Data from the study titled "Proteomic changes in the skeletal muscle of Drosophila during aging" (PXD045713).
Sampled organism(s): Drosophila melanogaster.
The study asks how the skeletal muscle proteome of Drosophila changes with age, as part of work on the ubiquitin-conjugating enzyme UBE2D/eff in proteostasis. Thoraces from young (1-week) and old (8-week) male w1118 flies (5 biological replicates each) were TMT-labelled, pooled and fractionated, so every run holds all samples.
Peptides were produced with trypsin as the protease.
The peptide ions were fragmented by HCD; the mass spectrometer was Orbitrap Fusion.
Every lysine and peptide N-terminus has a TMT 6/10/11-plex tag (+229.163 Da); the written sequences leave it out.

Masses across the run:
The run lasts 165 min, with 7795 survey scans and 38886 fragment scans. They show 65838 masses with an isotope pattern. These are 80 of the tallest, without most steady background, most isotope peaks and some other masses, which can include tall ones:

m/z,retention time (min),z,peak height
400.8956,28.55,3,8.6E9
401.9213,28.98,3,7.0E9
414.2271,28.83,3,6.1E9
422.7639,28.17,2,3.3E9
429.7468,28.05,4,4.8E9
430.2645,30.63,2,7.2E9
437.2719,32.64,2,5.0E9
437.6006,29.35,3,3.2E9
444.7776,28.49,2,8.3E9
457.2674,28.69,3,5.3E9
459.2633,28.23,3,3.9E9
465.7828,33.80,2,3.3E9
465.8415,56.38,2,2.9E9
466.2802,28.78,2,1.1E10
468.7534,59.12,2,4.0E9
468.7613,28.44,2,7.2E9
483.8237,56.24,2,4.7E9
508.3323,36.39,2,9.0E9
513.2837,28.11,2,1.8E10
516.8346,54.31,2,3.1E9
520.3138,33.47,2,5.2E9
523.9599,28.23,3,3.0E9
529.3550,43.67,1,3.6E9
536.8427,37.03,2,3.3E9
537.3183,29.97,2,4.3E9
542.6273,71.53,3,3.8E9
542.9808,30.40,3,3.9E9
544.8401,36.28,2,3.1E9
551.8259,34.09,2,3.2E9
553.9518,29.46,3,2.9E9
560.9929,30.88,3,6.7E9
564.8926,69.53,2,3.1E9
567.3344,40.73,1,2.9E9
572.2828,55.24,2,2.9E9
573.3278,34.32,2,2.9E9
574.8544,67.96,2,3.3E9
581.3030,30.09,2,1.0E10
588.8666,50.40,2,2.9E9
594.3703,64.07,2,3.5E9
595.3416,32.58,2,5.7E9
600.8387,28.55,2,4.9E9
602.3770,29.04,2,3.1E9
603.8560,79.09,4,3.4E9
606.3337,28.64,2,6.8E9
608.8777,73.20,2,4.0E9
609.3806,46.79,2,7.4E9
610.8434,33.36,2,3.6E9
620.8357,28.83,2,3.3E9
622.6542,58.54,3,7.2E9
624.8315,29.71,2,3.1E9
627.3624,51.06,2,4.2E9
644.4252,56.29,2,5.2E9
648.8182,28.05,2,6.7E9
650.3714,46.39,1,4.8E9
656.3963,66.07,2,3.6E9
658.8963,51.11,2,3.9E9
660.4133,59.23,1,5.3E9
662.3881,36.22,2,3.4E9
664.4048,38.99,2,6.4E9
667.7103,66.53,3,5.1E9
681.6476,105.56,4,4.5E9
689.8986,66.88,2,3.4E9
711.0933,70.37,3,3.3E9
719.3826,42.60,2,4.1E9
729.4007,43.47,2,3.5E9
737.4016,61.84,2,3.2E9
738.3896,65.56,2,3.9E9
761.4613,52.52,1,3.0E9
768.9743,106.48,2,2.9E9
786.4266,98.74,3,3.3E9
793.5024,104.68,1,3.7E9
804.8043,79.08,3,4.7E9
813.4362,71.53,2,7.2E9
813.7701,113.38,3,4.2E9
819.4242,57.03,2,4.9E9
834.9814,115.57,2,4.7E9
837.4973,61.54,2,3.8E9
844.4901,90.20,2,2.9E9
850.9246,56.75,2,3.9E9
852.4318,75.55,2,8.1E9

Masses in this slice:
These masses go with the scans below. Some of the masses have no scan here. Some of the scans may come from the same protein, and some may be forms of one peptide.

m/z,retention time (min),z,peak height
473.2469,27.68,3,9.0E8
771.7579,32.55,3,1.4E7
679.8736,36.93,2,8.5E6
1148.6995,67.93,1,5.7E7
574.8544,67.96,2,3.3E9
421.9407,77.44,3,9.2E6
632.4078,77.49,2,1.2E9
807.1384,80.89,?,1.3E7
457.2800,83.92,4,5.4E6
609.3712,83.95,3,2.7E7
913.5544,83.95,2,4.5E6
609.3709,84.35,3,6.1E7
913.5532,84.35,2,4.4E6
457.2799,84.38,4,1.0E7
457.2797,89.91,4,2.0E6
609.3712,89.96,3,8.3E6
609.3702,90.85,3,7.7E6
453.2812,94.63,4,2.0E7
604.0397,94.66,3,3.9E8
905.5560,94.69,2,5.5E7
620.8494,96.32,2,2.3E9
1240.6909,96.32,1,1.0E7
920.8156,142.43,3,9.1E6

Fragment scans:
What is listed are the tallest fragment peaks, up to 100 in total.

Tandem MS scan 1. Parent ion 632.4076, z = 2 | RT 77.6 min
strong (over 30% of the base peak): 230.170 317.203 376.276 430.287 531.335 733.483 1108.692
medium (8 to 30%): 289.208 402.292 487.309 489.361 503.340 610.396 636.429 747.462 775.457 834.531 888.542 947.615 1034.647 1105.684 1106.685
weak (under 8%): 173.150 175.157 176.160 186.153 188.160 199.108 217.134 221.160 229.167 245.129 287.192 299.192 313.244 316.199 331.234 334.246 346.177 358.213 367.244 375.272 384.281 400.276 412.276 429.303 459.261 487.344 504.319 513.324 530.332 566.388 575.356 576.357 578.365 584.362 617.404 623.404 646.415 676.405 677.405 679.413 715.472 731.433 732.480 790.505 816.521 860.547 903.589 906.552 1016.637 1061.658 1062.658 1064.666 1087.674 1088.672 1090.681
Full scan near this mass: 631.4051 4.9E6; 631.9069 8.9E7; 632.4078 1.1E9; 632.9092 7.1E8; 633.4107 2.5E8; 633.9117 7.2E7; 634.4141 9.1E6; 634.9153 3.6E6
Labelled peaks: int(TP) at 199.108, int(PF-CO) at 217.134, tag ion at 230.170, int(PF) at 245.129, a1 at 289.208, b1 at 317.203, int(TPF) at 346.177, int(PFL) at 358.213, y4^2 at 367.244, y1 at 376.276, a2 at 402.292, b2-H2O at 412.276, b2 at 430.287, int(ITPF) at 459.261, y2 at 489.361, a3 at 503.340, b3-H2O at 513.324, b3 at 531.335, p-H2O^2 at 623.404, y3 at 636.429, y4-H2O at 715.472, y4 at 733.483, a5 at 747.462, b5 at 775.457, y5-H2O at 816.521, y5 at 834.531, a6 at 860.547, b6 at 888.542, y6 at 947.615
Matches:
#1 SITPFLK, very high, 99%
Protein: Stretchin-Mlck, isoform R (Strn-Mlck, A1ZA73)

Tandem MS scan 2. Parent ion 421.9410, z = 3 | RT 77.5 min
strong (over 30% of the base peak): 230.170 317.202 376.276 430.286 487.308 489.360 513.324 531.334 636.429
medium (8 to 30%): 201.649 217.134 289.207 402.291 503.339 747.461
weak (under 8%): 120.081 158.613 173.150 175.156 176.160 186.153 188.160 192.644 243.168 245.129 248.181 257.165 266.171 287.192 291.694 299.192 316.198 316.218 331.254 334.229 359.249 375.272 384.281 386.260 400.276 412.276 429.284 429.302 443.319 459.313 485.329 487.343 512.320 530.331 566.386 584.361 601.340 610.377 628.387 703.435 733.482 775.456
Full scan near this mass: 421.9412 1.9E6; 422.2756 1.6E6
The same neutral mass as scan 1, in a different charge state and at about the same time. The peaks in common include that scan's b1, b2, b3, b5, y1, y2, y3 and y4.
Labelled peaks: imm(F) at 120.081, int(PF-CO) at 217.134, tag ion at 230.170, int(PF) at 245.129, a1 at 289.207, b1 at 317.202, y1-NH3 at 359.249, y1 at 376.276, a2 at 402.291, b2-H2O at 412.276, b2 at 430.286, y2 at 489.360, a3 at 503.339, b3-H2O at 513.324, b3 at 531.334, b4-H2O at 610.377, b4 at 628.387, y3 at 636.429, y4 at 733.482, a5 at 747.461, b5 at 775.456
Matches:
#1 SITPFLK, very high, 99%
Protein: Stretchin-Mlck, isoform R (Strn-Mlck, A1ZA73)

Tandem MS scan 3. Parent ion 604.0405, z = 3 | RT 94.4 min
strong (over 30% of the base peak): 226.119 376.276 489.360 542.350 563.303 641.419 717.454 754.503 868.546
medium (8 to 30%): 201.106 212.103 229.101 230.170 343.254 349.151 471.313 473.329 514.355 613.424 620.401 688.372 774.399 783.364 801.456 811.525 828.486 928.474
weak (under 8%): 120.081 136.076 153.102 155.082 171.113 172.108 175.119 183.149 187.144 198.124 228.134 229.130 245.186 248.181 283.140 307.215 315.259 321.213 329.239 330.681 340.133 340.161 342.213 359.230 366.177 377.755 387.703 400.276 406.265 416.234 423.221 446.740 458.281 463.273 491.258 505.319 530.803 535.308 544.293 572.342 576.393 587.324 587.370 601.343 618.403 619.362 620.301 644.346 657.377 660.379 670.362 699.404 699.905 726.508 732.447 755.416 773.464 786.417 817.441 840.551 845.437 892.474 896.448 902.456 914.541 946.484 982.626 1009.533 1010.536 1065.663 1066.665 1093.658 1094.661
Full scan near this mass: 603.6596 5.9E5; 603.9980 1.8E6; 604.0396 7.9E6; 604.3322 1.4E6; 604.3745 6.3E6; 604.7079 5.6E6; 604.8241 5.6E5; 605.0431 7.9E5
Labelled peaks: int(GP) at 155.082, int(AV) at 171.113, int(PQ-CO) at 198.124, int(PM-CO) at 201.106, int(GGP) at 212.103, int(PQ) at 226.119, int(IGG) at 228.134, int(PM) at 229.101, tag ion at 230.170, y2^2 at 245.186, int(GPQ) at 283.140, a1 at 315.259, int(GGPQ) at 340.161, b1 at 343.254, y4^2 at 359.230, y1 at 376.276, y6-NH3^2 at 463.273, b2 at 471.313, y2 at 489.360, a3 at 514.355, b3 at 542.350, a4 at 613.424, y3 at 620.401, b4 at 641.419, y4 at 717.454, a5 at 726.508, b5 at 754.503, b6 at 811.525, y5-NH3 at 828.486, a7 at 840.551, b7 at 868.546, a9 at 1065.663, a9 isotope at 1066.665, b9 at 1093.658, b9 isotope at 1094.661
Matches:
#1 LQAVIGGPQPMIK, very high, 99%
Protein: Stretchin-Mlck, isoform R (Strn-Mlck, A1ZA73)

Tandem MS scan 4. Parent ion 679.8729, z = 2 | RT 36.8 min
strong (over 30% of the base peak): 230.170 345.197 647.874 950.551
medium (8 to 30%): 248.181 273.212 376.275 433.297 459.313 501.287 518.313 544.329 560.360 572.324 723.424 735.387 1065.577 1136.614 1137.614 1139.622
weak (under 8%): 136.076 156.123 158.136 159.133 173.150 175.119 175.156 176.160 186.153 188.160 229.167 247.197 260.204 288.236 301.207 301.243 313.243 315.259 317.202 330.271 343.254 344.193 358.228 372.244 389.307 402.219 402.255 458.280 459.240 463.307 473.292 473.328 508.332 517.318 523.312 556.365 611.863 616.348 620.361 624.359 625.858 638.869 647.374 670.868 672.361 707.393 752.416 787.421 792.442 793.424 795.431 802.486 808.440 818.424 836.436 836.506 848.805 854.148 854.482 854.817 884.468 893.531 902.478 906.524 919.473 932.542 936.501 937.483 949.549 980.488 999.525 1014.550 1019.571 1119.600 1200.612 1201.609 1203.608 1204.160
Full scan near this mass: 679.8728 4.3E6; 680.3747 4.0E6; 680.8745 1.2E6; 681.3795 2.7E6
Labelled peaks: imm(Y) at 136.076, tag ion at 230.170, a1 at 317.202, b1 at 345.197, y1 at 376.275, b2 at 402.219, b3 at 459.240, y2-CH4SO at 459.313, y2 at 523.312, a4 at 544.329, y3-CH4SO at 560.360, b4 at 572.324, y3 at 624.359, p-CH4SO^2 at 647.874, p-H2O^2 at 670.868, a5 at 707.393, y4-CH4SO at 723.424, b5 at 735.387, y4 at 787.421, a6 at 808.440, b6-H2O at 818.424, b6 at 836.436, y5-CH4SO at 836.506, y6-CH4SO at 893.531, b7-CH4SO at 919.473, y7-CH4SO at 950.551, y7 at 1014.550
Matches:
#1 DGGIYTM[+15.9949]K, very high, 99%
Protein: Stretchin-Mlck, isoform R (Strn-Mlck, A1ZA73)

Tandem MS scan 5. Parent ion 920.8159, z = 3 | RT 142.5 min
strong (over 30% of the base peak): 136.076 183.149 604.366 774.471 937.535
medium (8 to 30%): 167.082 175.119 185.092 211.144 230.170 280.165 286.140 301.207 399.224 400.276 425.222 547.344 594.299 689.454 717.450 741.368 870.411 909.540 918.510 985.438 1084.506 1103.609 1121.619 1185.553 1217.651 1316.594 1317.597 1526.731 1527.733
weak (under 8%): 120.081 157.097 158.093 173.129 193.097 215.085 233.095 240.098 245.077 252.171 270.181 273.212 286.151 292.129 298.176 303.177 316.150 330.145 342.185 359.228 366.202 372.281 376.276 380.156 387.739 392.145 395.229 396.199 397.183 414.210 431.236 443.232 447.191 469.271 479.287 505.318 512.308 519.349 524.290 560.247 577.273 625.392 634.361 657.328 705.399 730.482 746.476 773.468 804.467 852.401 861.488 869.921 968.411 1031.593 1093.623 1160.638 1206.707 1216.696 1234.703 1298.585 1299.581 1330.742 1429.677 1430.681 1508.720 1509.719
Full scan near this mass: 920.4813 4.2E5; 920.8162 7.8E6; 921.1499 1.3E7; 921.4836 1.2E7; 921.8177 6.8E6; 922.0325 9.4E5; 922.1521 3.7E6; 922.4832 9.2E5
Labelled peaks: imm(F) at 120.081, imm(Y) at 136.076, int(PS-CO) at 157.097, y1-NH3 at 158.093, int(PS-H2O) at 167.082, y1 at 175.119, int(LP-CO) at 183.149, int(PS) at 185.092, int(LP) at 211.144, int(MT-H2O) at 215.085, tag ion at 230.170, int(MT) at 233.095, int(DE) at 245.077, a1 at 273.212, int(PSL-H2O) at 280.165, y2-NH3 at 286.151, int(YQ) at 292.129, int(PSL) at 298.176, b1 at 301.207, y2 at 303.177, int(TVD) at 316.150, int(PIM) at 342.185, a2 at 372.281, int(DEF) at 392.145, int(PSLP) at 395.229, b2 at 400.276, y3-NH3 at 414.210, y3 at 431.236, int(PIMT) at 443.232, int(MTVD) at 447.191, a3 at 519.349, b3 at 547.344, y4-NH3 at 577.273, y4 at 594.299, b4 at 604.366, int(PIMTVD) at 657.328, a5 at 689.454, b5 at 717.450, y5 at 741.368, a6 at 746.476, b6 at 774.471, y6-H2O at 852.401, y6 at 870.411, a7 at 909.540, b7 at 937.535, y7-NH3 at 968.411, y7 at 985.438, y8 at 1084.506, a9 at 1093.623, b9-H2O at 1103.609, b9 at 1121.619, y9 at 1185.553, a10 at 1206.707, b10-H2O at 1216.696, b10 at 1234.703, y10-H2O at 1298.585, y10-H2O isotope at 1299.581, y10 at 1316.594, y10 isotope at 1317.597, y11 at 1429.677, y11 isotope at 1430.681, y12-H2O at 1508.720, y12-H2O isotope at 1509.719, y12 at 1526.731, y12 isotope at 1527.733
Matches:
#1 AVFGLGYPSLPIMTVDEFYQQR, very high, 99%
Protein: LD07294p (Tap42, Q9VJZ5)

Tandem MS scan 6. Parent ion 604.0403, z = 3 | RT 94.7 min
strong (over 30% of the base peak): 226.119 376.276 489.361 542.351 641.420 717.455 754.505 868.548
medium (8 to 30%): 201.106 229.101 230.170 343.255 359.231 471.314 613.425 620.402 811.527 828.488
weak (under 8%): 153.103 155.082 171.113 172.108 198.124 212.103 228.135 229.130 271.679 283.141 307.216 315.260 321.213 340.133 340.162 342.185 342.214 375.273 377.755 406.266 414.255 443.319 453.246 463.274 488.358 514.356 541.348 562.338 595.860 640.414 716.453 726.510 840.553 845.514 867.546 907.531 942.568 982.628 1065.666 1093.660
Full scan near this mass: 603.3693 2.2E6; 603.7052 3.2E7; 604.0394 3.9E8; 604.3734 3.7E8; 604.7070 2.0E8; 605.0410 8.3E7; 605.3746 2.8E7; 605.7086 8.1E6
Same precursor as scan 3 and at about the same time. Recurring here: scan 3's b6, b7, b9, y1, y2, y3, y4 and y4^2.
Labelled peaks: int(GP) at 155.082, int(AV) at 171.113, int(PQ-CO) at 198.124, int(PM-CO) at 201.106, int(GGP) at 212.103, int(PQ) at 226.119, int(IGG) at 228.135, int(PM) at 229.101, tag ion at 230.170, int(GPQ) at 283.141, a1 at 315.260, int(GGPQ) at 340.162, int(PMI) at 342.185, b1 at 343.255, y4^2 at 359.231, y1 at 376.276, a2 at 443.319, y6-NH3^2 at 463.274, b2 at 471.314, y2 at 489.361, a3 at 514.356, b3 at 542.351, a4 at 613.425, y3 at 620.402, b4 at 641.420, y4 at 717.455, a5 at 726.510, b5 at 754.505, b6 at 811.527, y5-NH3 at 828.488, a7 at 840.553, y5 at 845.514, b7 at 868.548, y6 at 942.568, a9 at 1065.666, b9 at 1093.660
Matches:
#1 LQAVIGGPQPMIK, very high, 99%
Protein: Stretchin-Mlck, isoform R (Strn-Mlck, A1ZA73)

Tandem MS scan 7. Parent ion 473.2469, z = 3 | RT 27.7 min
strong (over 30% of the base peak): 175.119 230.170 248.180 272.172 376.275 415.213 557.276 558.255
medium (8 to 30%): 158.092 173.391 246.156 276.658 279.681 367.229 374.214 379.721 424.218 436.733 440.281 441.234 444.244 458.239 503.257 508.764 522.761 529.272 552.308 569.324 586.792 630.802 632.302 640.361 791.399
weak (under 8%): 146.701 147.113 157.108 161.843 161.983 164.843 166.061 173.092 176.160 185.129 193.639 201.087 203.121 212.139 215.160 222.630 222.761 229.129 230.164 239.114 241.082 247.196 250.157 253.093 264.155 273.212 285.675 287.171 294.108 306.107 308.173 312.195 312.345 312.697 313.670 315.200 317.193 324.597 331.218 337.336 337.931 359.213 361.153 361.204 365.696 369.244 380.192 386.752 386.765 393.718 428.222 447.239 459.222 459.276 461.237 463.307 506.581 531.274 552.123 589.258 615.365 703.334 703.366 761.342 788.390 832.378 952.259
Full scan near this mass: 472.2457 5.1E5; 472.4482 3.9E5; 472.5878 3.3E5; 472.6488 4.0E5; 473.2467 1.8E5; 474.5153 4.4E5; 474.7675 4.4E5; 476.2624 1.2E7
Labelled peaks: y1-H2O at 157.108, y1-NH3 at 158.092, y1 at 175.119, b1^2 at 193.639, y2-NH3 at 229.129, tag ion at 230.170, y2 at 246.156, y3 at 374.214, b5^2 at 393.718, b2-NH3 at 440.281, b6^2 at 458.239, y4 at 503.257, b7^2 at 522.761, b3-NH3 at 569.324, b8^2 at 586.792, y5 at 632.302, b4-NH3 at 640.361, y6 at 761.342, y7 at 832.378
Matches:
#1 RAEAEEEQAR, very high, 99%
Protein: Stretchin-Mlck, isoform R (Strn-Mlck, A1ZA73)

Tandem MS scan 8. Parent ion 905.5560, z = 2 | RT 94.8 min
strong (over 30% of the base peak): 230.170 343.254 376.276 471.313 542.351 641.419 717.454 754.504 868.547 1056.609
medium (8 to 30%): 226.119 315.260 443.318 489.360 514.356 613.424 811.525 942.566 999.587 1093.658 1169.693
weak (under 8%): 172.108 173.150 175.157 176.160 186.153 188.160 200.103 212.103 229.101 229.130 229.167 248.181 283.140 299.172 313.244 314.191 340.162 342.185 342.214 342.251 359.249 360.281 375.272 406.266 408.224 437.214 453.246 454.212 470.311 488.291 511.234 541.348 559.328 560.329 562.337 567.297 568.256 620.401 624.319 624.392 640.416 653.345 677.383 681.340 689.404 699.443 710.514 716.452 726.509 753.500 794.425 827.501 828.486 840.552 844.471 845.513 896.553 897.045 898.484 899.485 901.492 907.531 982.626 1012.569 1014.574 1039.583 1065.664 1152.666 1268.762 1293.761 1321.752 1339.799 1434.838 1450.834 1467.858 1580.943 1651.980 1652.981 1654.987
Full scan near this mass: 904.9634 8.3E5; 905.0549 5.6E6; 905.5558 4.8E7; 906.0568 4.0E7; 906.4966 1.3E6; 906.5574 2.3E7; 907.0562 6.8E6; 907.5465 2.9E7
The same neutral mass as scan 6, at another charge and at about the same time. Shared peaks include that scan's b7, b9, y1, y2, y3, y4, y5 and y6.
Labelled peaks: int(QA-CO) at 172.108, int(QA) at 200.103, int(GGP) at 212.103, int(PQ) at 226.119, int(PM) at 229.101, tag ion at 230.170, int(GPQ) at 283.140, int(QAV) at 299.172, a1 at 315.260, int(GGPQ) at 340.162, int(PMI) at 342.185, b1 at 343.254, y1-NH3 at 359.249, y1 at 376.276, a2 at 443.318, int(PQPM) at 454.212, b2 at 471.313, y2 at 489.360, a3 at 514.356, b3 at 542.351, int(PQPMI) at 567.297, a4 at 613.424, y3 at 620.401, b4-NH3 at 624.392, b4 at 641.419, y4-H2O at 699.443, y4 at 717.454, a5 at 726.509, b5 at 754.504, b6 at 811.525, y5-NH3 at 828.486, a7 at 840.552, y5 at 845.513, b7 at 868.547, p-H2O^2 at 896.553, p-NH3^2 at 897.045, y6 at 942.566, y7 at 999.587, y8-NH3 at 1039.583, y8 at 1056.609, a9 at 1065.664, b9 at 1093.658, y9-NH3 at 1152.666, y9 at 1169.693, y10 at 1268.762, a11 at 1293.761, b11 at 1321.752, y11 at 1339.799, b12 at 1434.838, y12-NH3 at 1450.834, y12 at 1467.858
Matches:
#1 LQAVIGGPQPMIK, very high, 99%
Protein: Stretchin-Mlck, isoform R (Strn-Mlck, A1ZA73)

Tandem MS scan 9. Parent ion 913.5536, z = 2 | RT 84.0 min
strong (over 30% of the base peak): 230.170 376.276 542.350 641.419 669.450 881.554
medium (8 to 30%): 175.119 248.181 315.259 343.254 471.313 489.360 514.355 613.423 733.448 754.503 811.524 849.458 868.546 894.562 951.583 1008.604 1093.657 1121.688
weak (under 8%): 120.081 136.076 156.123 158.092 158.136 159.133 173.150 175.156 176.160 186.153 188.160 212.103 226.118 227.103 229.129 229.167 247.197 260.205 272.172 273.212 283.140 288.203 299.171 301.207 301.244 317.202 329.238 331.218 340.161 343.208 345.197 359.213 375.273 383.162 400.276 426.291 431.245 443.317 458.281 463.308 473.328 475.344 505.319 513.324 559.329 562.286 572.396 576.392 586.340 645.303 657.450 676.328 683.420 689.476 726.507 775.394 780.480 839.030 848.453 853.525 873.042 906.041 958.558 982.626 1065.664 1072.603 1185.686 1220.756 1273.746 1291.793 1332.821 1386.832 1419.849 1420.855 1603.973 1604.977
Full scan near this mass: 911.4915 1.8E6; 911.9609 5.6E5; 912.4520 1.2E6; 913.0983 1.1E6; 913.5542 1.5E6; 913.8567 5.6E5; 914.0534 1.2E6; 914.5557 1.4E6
Relative to scan 3, this peptide measures about 15.99 Da heavier. Shared peaks include scan 3's b3, b4, b5, b6, b7, b9, y1 and y2. Moved by the same mass: that scan's y4 to 733.448.
Labelled peaks: int(GGP) at 212.103, tag ion at 230.170, int(GPQ) at 283.140, int(QAV) at 299.171, a1 at 315.259, int(GGPQ) at 340.161, b1 at 343.254, y1 at 376.276, a2 at 443.317, b2 at 471.313, y2 at 489.360, a3 at 514.355, b3 at 542.350, y3-CH4SO at 572.396, a4 at 613.423, b4 at 641.419, y4-CH4SO at 669.450, a5 at 726.507, y4 at 733.448, b5 at 754.503, b6 at 811.524, b7 at 868.546, p-CH4SO^2 at 881.554, y6-CH4SO at 894.562, y7-CH4SO at 951.583, y6 at 958.558, y8-CH4SO at 1008.604, a9 at 1065.664, y8 at 1072.603, b9 at 1093.657, y9-CH4SO at 1121.688, y9 at 1185.686, y10-CH4SO at 1220.756, b11-CH4SO at 1273.746, y11-CH4SO at 1291.793, b12-CH4SO at 1386.832, y12-CH4SO at 1419.849, y12-CH4SO isotope at 1420.855
Matches:
#1 LQAVIGGPQPM[+15.9949]IK, very high, 99%
Protein: Stretchin-Mlck, isoform R (Strn-Mlck, A1ZA73)

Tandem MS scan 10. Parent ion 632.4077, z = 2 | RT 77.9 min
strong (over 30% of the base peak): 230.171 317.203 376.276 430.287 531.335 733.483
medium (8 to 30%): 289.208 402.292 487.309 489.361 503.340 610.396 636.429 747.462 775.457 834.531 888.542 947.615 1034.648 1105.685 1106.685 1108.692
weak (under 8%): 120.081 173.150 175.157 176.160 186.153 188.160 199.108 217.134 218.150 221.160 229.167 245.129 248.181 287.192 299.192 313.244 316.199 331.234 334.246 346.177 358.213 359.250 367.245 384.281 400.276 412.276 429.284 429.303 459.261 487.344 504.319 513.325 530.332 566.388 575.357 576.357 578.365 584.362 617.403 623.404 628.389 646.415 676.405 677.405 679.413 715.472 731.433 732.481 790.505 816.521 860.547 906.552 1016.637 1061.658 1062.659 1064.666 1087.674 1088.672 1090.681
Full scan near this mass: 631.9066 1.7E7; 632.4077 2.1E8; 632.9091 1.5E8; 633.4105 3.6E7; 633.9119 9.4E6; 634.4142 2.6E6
The same precursor as scan 1 and at about the same time. Recurring here: scan 1's b6, y1, y2, y3, y4, y4^2, y5 and y6.
Labelled peaks: imm(F) at 120.081, int(TP) at 199.108, int(PF-CO) at 217.134, tag ion at 230.171, int(PF) at 245.129, a1 at 289.208, b1 at 317.203, int(TPF) at 346.177, int(PFL) at 358.213, y1-NH3 at 359.250, y4^2 at 367.245, y1 at 376.276, a2 at 402.292, b2-H2O at 412.276, b2 at 430.287, int(ITPF) at 459.261, y2 at 489.361, a3 at 503.340, b3-H2O at 513.325, b3 at 531.335, p-H2O^2 at 623.404, b4 at 628.389, y3 at 636.429, y4-H2O at 715.472, y4 at 733.483, a5 at 747.462, b5 at 775.457, y5-H2O at 816.521, y5 at 834.531, a6 at 860.547, b6 at 888.542, y6 at 947.615
Matches:
#1 SITPFLK, very high, 99%
Protein: Stretchin-Mlck, isoform R (Strn-Mlck, A1ZA73)

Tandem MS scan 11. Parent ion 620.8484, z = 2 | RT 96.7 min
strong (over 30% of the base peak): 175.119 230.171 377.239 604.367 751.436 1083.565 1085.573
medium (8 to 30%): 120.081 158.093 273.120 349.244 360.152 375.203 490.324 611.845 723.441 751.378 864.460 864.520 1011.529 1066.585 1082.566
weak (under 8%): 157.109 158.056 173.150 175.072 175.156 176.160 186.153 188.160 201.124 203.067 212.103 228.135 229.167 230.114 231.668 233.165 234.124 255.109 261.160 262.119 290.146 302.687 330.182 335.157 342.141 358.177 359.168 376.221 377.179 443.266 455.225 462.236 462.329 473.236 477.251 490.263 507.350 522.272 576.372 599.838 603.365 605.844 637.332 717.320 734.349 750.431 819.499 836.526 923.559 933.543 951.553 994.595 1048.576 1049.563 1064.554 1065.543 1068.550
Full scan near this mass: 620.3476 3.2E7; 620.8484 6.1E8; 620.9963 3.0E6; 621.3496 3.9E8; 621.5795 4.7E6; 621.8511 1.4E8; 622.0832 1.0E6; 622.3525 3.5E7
Labelled peaks: imm(F) at 120.081, y1-H2O at 157.109, y1-NH3 at 158.093, int(SD-CO) at 175.072, y1 at 175.119, int(LS) at 201.124, int(SD) at 203.067, int(IN) at 228.135, tag ion at 230.171, int(FL-CO) at 233.165, int(NF-CO) at 234.124, int(FL) at 261.160, int(NF) at 262.119, y2-NH3 at 273.120, y2 at 290.146, a1 at 349.244, y3-H2O at 359.168, y3-NH3 at 360.152, int(INF) at 375.203, y3 at 377.179, b1 at 377.239, int(NFLS) at 462.236, a2 at 462.329, y4-NH3 at 473.236, y4 at 490.263, b2 at 490.324, a3 at 576.372, b3 at 604.367, p-H2O^2 at 611.845, y5 at 637.332, a4 at 723.441, y6-NH3 at 734.349, y6 at 751.378, b4 at 751.436, a5 at 836.526, y7 at 864.460, b5 at 864.520, a6 at 923.559, b6-H2O at 933.543, b6 at 951.553, b7-H2O at 1048.576, b7 at 1066.585
Matches:
#1 FINFLSDR, very high, 99%
Protein: Stretchin-Mlck, isoform R (Strn-Mlck, A1ZA73)

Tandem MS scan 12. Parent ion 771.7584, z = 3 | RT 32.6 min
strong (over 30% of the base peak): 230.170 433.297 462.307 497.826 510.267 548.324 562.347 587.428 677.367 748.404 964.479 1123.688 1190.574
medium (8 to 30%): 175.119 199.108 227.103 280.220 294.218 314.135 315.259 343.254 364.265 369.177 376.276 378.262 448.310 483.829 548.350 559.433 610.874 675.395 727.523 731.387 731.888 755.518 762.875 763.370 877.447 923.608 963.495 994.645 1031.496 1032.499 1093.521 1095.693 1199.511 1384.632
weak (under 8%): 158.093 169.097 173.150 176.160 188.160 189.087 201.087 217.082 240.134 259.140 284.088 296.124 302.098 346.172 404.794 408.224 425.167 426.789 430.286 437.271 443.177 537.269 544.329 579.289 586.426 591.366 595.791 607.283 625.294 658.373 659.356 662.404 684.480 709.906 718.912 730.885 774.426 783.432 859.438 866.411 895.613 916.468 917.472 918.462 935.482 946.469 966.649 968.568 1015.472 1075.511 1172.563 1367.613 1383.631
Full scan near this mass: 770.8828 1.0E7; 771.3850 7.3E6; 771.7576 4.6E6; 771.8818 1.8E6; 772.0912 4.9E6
Labelled peaks: int(PA) at 169.097, int(ES-CO) at 189.087, int(EP-CO) at 199.108, int(AE) at 201.087, int(ES) at 217.082, int(EP) at 227.103, tag ion at 230.170, int(APA) at 240.134, int(EDG-H2O) at 284.088, b1^2 at 294.218, int(PES-H2O) at 296.124, int(EDG) at 302.098, int(PES) at 314.135, int(PAAE) at 369.177, y1 at 376.276, b3^2 at 378.262, int(PAPAA) at 408.224, b4^2 at 426.789, y2 at 433.297, int(EPES) at 443.177, b5^2 at 462.307, b6^2 at 497.826, int(PAPAAE) at 537.269, y3 at 548.324, a1 at 559.433, b7^2 at 562.347, b1 at 587.428, y9^2 at 595.791, b8^2 at 610.874, y4-H2O at 659.356, b9^2 at 675.395, y4 at 677.367, b2 at 684.480, b10-H2O^2 at 709.906, b10^2 at 718.912, a3 at 727.523, y5 at 748.404, b3 at 755.518, b11-H2O^2 at 774.426, b11^2 at 783.432, y6-H2O at 859.438, y6 at 877.447, a5 at 895.613, b5 at 923.608, y7-H2O at 946.469, y7 at 964.479, a6 at 966.649, b6 at 994.645, y8-H2O at 1075.511, y8 at 1093.521, a7 at 1095.693, b7 at 1123.688, y9-H2O at 1172.563, y9 at 1190.574
Matches:
#1 KPAPAAEPESEAEDGK, very high, 99%
Protein: Stretchin-Mlck, isoform R (Strn-Mlck, A1ZA73)

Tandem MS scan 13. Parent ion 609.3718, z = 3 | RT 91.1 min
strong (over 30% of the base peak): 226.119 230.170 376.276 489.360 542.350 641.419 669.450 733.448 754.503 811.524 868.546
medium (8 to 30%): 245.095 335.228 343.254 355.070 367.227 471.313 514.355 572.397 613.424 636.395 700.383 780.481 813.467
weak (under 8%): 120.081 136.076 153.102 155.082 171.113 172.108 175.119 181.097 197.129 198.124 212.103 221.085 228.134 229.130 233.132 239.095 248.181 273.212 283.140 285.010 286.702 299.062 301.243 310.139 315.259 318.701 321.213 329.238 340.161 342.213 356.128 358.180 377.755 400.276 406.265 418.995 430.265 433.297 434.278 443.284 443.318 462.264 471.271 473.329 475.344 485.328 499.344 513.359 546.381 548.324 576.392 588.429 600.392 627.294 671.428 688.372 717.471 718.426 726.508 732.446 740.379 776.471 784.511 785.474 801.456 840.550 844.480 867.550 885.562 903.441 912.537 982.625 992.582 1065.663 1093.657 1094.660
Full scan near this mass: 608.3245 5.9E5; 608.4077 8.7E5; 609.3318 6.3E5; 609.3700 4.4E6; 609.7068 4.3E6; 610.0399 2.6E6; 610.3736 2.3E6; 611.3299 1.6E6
Same neutral mass as scan 9, at another charge, but 7 min later. Shared peaks include scan 9's b4, b5, b6, b7, b9, y1, y2 and y4.
Labelled peaks: int(GP) at 155.082, int(AV) at 171.113, int(PQ-CO) at 198.124, int(GGP) at 212.103, int(PQ) at 226.119, int(IGG) at 228.134, tag ion at 230.170, int(PM[+15.9949]) at 245.095, int(GPQ) at 283.140, y3-CH4SO^2 at 286.702, a1 at 315.259, y3^2 at 318.701, y4-CH4SO^2 at 335.228, int(GGPQ) at 340.161, b1 at 343.254, int(PM[+15.9949]I) at 358.180, y4^2 at 367.227, y1 at 376.276, a2 at 443.318, y6-NH3^2 at 471.271, b2 at 471.313, y2 at 489.360, a3 at 514.355, b3 at 542.350, y3-CH4SO at 572.397, a4 at 613.424, y3 at 636.395, b4 at 641.419, y4-CH4SO at 669.450, a5 at 726.508, y4 at 733.448, b5 at 754.503, b6 at 811.524, a7 at 840.550, y5-NH3 at 844.480, b7 at 868.546, a9 at 1065.663, b9 at 1093.657, b9 isotope at 1094.660
Matches:
#1 LQAVIGGPQPM[+15.9949]IK, very high, 99%
Protein: Stretchin-Mlck, isoform R (Strn-Mlck, A1ZA73)

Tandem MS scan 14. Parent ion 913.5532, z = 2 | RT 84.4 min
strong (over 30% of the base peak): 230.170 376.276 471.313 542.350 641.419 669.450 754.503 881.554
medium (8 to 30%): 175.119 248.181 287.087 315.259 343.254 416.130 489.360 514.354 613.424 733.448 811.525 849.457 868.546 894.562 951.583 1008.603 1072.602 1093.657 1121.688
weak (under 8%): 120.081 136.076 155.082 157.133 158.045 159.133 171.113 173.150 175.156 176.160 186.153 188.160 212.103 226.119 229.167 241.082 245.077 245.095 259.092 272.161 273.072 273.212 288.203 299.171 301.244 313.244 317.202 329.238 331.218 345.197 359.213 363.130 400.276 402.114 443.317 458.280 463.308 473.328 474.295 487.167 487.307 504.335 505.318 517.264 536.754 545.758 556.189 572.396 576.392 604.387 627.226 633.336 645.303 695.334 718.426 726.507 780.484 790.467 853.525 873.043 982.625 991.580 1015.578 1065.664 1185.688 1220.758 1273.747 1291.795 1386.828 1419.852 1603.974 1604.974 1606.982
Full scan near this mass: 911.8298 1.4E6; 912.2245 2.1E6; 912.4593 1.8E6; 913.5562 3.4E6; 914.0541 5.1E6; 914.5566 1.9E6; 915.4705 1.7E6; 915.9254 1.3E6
The same precursor as scan 9 and at about the same time. Shared peaks include scan 9's b6, b7, b9, y1, y2, y4, y8 and y9.
Labelled peaks: int(GP) at 155.082, int(AV) at 171.113, int(GGP) at 212.103, int(PQ) at 226.119, tag ion at 230.170, int(PM[+15.9949]) at 245.095, int(QAV) at 299.171, a1 at 315.259, b1 at 343.254, y1 at 376.276, a2 at 443.317, b2 at 471.313, y2 at 489.360, a3 at 514.354, b3 at 542.350, y3-CH4SO at 572.396, a4 at 613.424, b4 at 641.419, y4-CH4SO at 669.450, a5 at 726.507, y4 at 733.448, b5 at 754.503, b6 at 811.525, b7 at 868.546, p-CH4SO^2 at 881.554, y6-CH4SO at 894.562, y7-CH4SO at 951.583, y8-CH4SO at 1008.603, y7 at 1015.578, a9 at 1065.664, y8 at 1072.602, b9 at 1093.657, y9-CH4SO at 1121.688, y9 at 1185.688, y10-CH4SO at 1220.758, b11-CH4SO at 1273.747, y11-CH4SO at 1291.795, b12-CH4SO at 1386.828, y12-CH4SO at 1419.852
Matches:
#1 LQAVIGGPQPM[+15.9949]IK, very high, 99%
Protein: Stretchin-Mlck, isoform R (Strn-Mlck, A1ZA73)

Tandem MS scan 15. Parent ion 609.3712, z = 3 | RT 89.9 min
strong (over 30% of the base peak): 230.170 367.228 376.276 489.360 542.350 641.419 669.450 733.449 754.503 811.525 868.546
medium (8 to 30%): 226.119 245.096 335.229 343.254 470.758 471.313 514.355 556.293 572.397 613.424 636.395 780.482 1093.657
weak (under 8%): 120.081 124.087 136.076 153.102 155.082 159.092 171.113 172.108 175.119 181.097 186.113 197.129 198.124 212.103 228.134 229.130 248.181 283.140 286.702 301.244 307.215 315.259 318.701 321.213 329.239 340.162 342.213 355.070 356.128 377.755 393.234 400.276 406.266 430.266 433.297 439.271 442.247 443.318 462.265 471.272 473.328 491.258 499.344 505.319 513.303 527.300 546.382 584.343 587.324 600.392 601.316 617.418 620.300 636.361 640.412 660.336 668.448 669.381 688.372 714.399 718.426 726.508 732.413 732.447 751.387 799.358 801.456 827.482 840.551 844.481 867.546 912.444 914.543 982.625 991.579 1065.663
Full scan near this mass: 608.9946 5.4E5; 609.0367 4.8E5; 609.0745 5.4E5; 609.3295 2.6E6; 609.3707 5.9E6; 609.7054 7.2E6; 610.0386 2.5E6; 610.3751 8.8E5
Same neutral mass as scan 14, at another charge, but 5 min later. Shared peaks include that scan's b4, b5, b6, b7, b9, y1, y2 and y4.
Labelled peaks: int(GP) at 155.082, int(AV) at 171.113, int(PQ-CO) at 198.124, int(GGP) at 212.103, int(PQ) at 226.119, int(IGG) at 228.134, tag ion at 230.170, int(PM[+15.9949]) at 245.096, int(GPQ) at 283.140, y3-CH4SO^2 at 286.702, a1 at 315.259, y3^2 at 318.701, y4-CH4SO^2 at 335.229, int(GGPQ) at 340.162, b1 at 343.254, y4^2 at 367.228, y1 at 376.276, a2 at 443.318, y6-NH3^2 at 471.272, b2 at 471.313, y2 at 489.360, a3 at 514.355, b3 at 542.350, y3-CH4SO at 572.397, a4 at 613.424, y3 at 636.395, b4 at 641.419, y4-CH4SO at 669.450, a5 at 726.508, y4 at 733.449, b5 at 754.503, b6 at 811.525, a7 at 840.551, y5-NH3 at 844.481, b7 at 868.546, a9 at 1065.663, b9 at 1093.657
Matches:
#1 LQAVIGGPQPM[+15.9949]IK, very high, 99%
Protein: Stretchin-Mlck, isoform R (Strn-Mlck, A1ZA73)

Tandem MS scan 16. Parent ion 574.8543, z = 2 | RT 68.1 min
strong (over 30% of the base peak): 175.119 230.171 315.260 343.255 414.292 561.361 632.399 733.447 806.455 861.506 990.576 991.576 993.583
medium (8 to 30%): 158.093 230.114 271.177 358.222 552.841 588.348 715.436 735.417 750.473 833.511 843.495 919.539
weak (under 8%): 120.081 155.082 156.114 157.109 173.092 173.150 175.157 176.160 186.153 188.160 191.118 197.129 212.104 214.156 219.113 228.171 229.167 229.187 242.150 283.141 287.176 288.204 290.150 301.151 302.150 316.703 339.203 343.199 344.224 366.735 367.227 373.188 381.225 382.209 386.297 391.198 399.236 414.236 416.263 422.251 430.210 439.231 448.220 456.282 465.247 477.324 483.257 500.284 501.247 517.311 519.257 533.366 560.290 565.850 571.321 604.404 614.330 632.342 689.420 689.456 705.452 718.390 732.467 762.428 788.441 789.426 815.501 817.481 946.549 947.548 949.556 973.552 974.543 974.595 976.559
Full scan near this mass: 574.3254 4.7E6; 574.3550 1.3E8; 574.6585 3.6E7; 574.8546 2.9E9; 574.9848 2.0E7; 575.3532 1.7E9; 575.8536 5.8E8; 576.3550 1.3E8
Labelled peaks: imm(F) at 120.081, int(AT-H2O) at 155.082, y1-H2O at 157.109, y1-NH3 at 158.093, int(AT) at 173.092, y1 at 175.119, int(AF-CO) at 191.118, int(TQ-H2O) at 212.104, int(QL-CO) at 214.156, int(AF) at 219.113, int(TQ) at 230.114, tag ion at 230.171, int(QL) at 242.150, y2-NH3 at 271.177, int(ATQ-H2O) at 283.141, y2 at 288.204, int(AFA) at 290.150, int(ATQ) at 301.151, a1 at 315.260, int(TQL) at 343.199, b1 at 343.255, a2 at 386.297, int(AFAT) at 391.198, y3-NH3 at 399.236, int(ATQL) at 414.236, b2 at 414.292, y3 at 416.263, int(FATQ) at 448.220, y4-NH3 at 500.284, y4 at 517.311, a3 at 533.366, b3 at 561.361, p-H2O^2 at 565.850, y5-NH3 at 571.321, y5 at 588.348, a4 at 604.404, b4 at 632.399, a5 at 705.452, b5-H2O at 715.436, y6-NH3 at 718.390, b5 at 733.447, y6 at 735.417, y7-H2O at 788.441, y7-NH3 at 789.426, y7 at 806.455, a6 at 833.511, b6-H2O at 843.495, b6 at 861.506, b7 at 974.595
Matches:
#1 LAFATQLR, very high, 99%
Protein: Stretchin-Mlck, isoform R (Strn-Mlck, A1ZA73)

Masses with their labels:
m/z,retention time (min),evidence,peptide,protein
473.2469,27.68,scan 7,RAEAEEEQAR,Strn-Mlck
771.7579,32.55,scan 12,KPAPAAEPESEAEDGK,Strn-Mlck
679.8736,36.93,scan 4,DGGIYTM[+15.9949]K,Strn-Mlck
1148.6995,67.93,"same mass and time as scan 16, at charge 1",LAFATQLR,Strn-Mlck
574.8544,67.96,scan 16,LAFATQLR,Strn-Mlck
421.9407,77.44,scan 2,SITPFLK,Strn-Mlck
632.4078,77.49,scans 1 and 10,SITPFLK,Strn-Mlck
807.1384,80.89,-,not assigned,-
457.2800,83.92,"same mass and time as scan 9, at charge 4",LQAVIGGPQPM[+15.9949]IK,Strn-Mlck
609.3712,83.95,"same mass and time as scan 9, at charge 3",LQAVIGGPQPM[+15.9949]IK,Strn-Mlck
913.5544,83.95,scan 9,LQAVIGGPQPM[+15.9949]IK,Strn-Mlck
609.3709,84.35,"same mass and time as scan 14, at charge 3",LQAVIGGPQPM[+15.9949]IK,Strn-Mlck
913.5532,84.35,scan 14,LQAVIGGPQPM[+15.9949]IK,Strn-Mlck
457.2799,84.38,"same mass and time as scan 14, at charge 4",LQAVIGGPQPM[+15.9949]IK,Strn-Mlck
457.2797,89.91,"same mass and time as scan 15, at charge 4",LQAVIGGPQPM[+15.9949]IK,Strn-Mlck
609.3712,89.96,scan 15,LQAVIGGPQPM[+15.9949]IK,Strn-Mlck
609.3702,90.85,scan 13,LQAVIGGPQPM[+15.9949]IK,Strn-Mlck
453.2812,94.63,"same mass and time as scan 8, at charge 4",LQAVIGGPQPMIK,Strn-Mlck
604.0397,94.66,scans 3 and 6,LQAVIGGPQPMIK,Strn-Mlck
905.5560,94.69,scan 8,LQAVIGGPQPMIK,Strn-Mlck
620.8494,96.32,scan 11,FINFLSDR,Strn-Mlck
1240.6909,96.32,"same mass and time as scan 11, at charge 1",FINFLSDR,Strn-Mlck
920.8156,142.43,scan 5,AVFGLGYPSLPIMTVDEFYQQR,Tap42

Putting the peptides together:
- Scans 1, 2, 3, 4, 6, 7, 8, 9, 10, 11, 12, 13, 14, 15 and 16: 7 peptides of Stretchin-Mlck, isoform R (Strn-Mlck, A1ZA73). These scans cover residues 76-82, 458-465, 621-628, 688-697, 715-722, 988-1000 and 1192-1207 of its 1918 residues.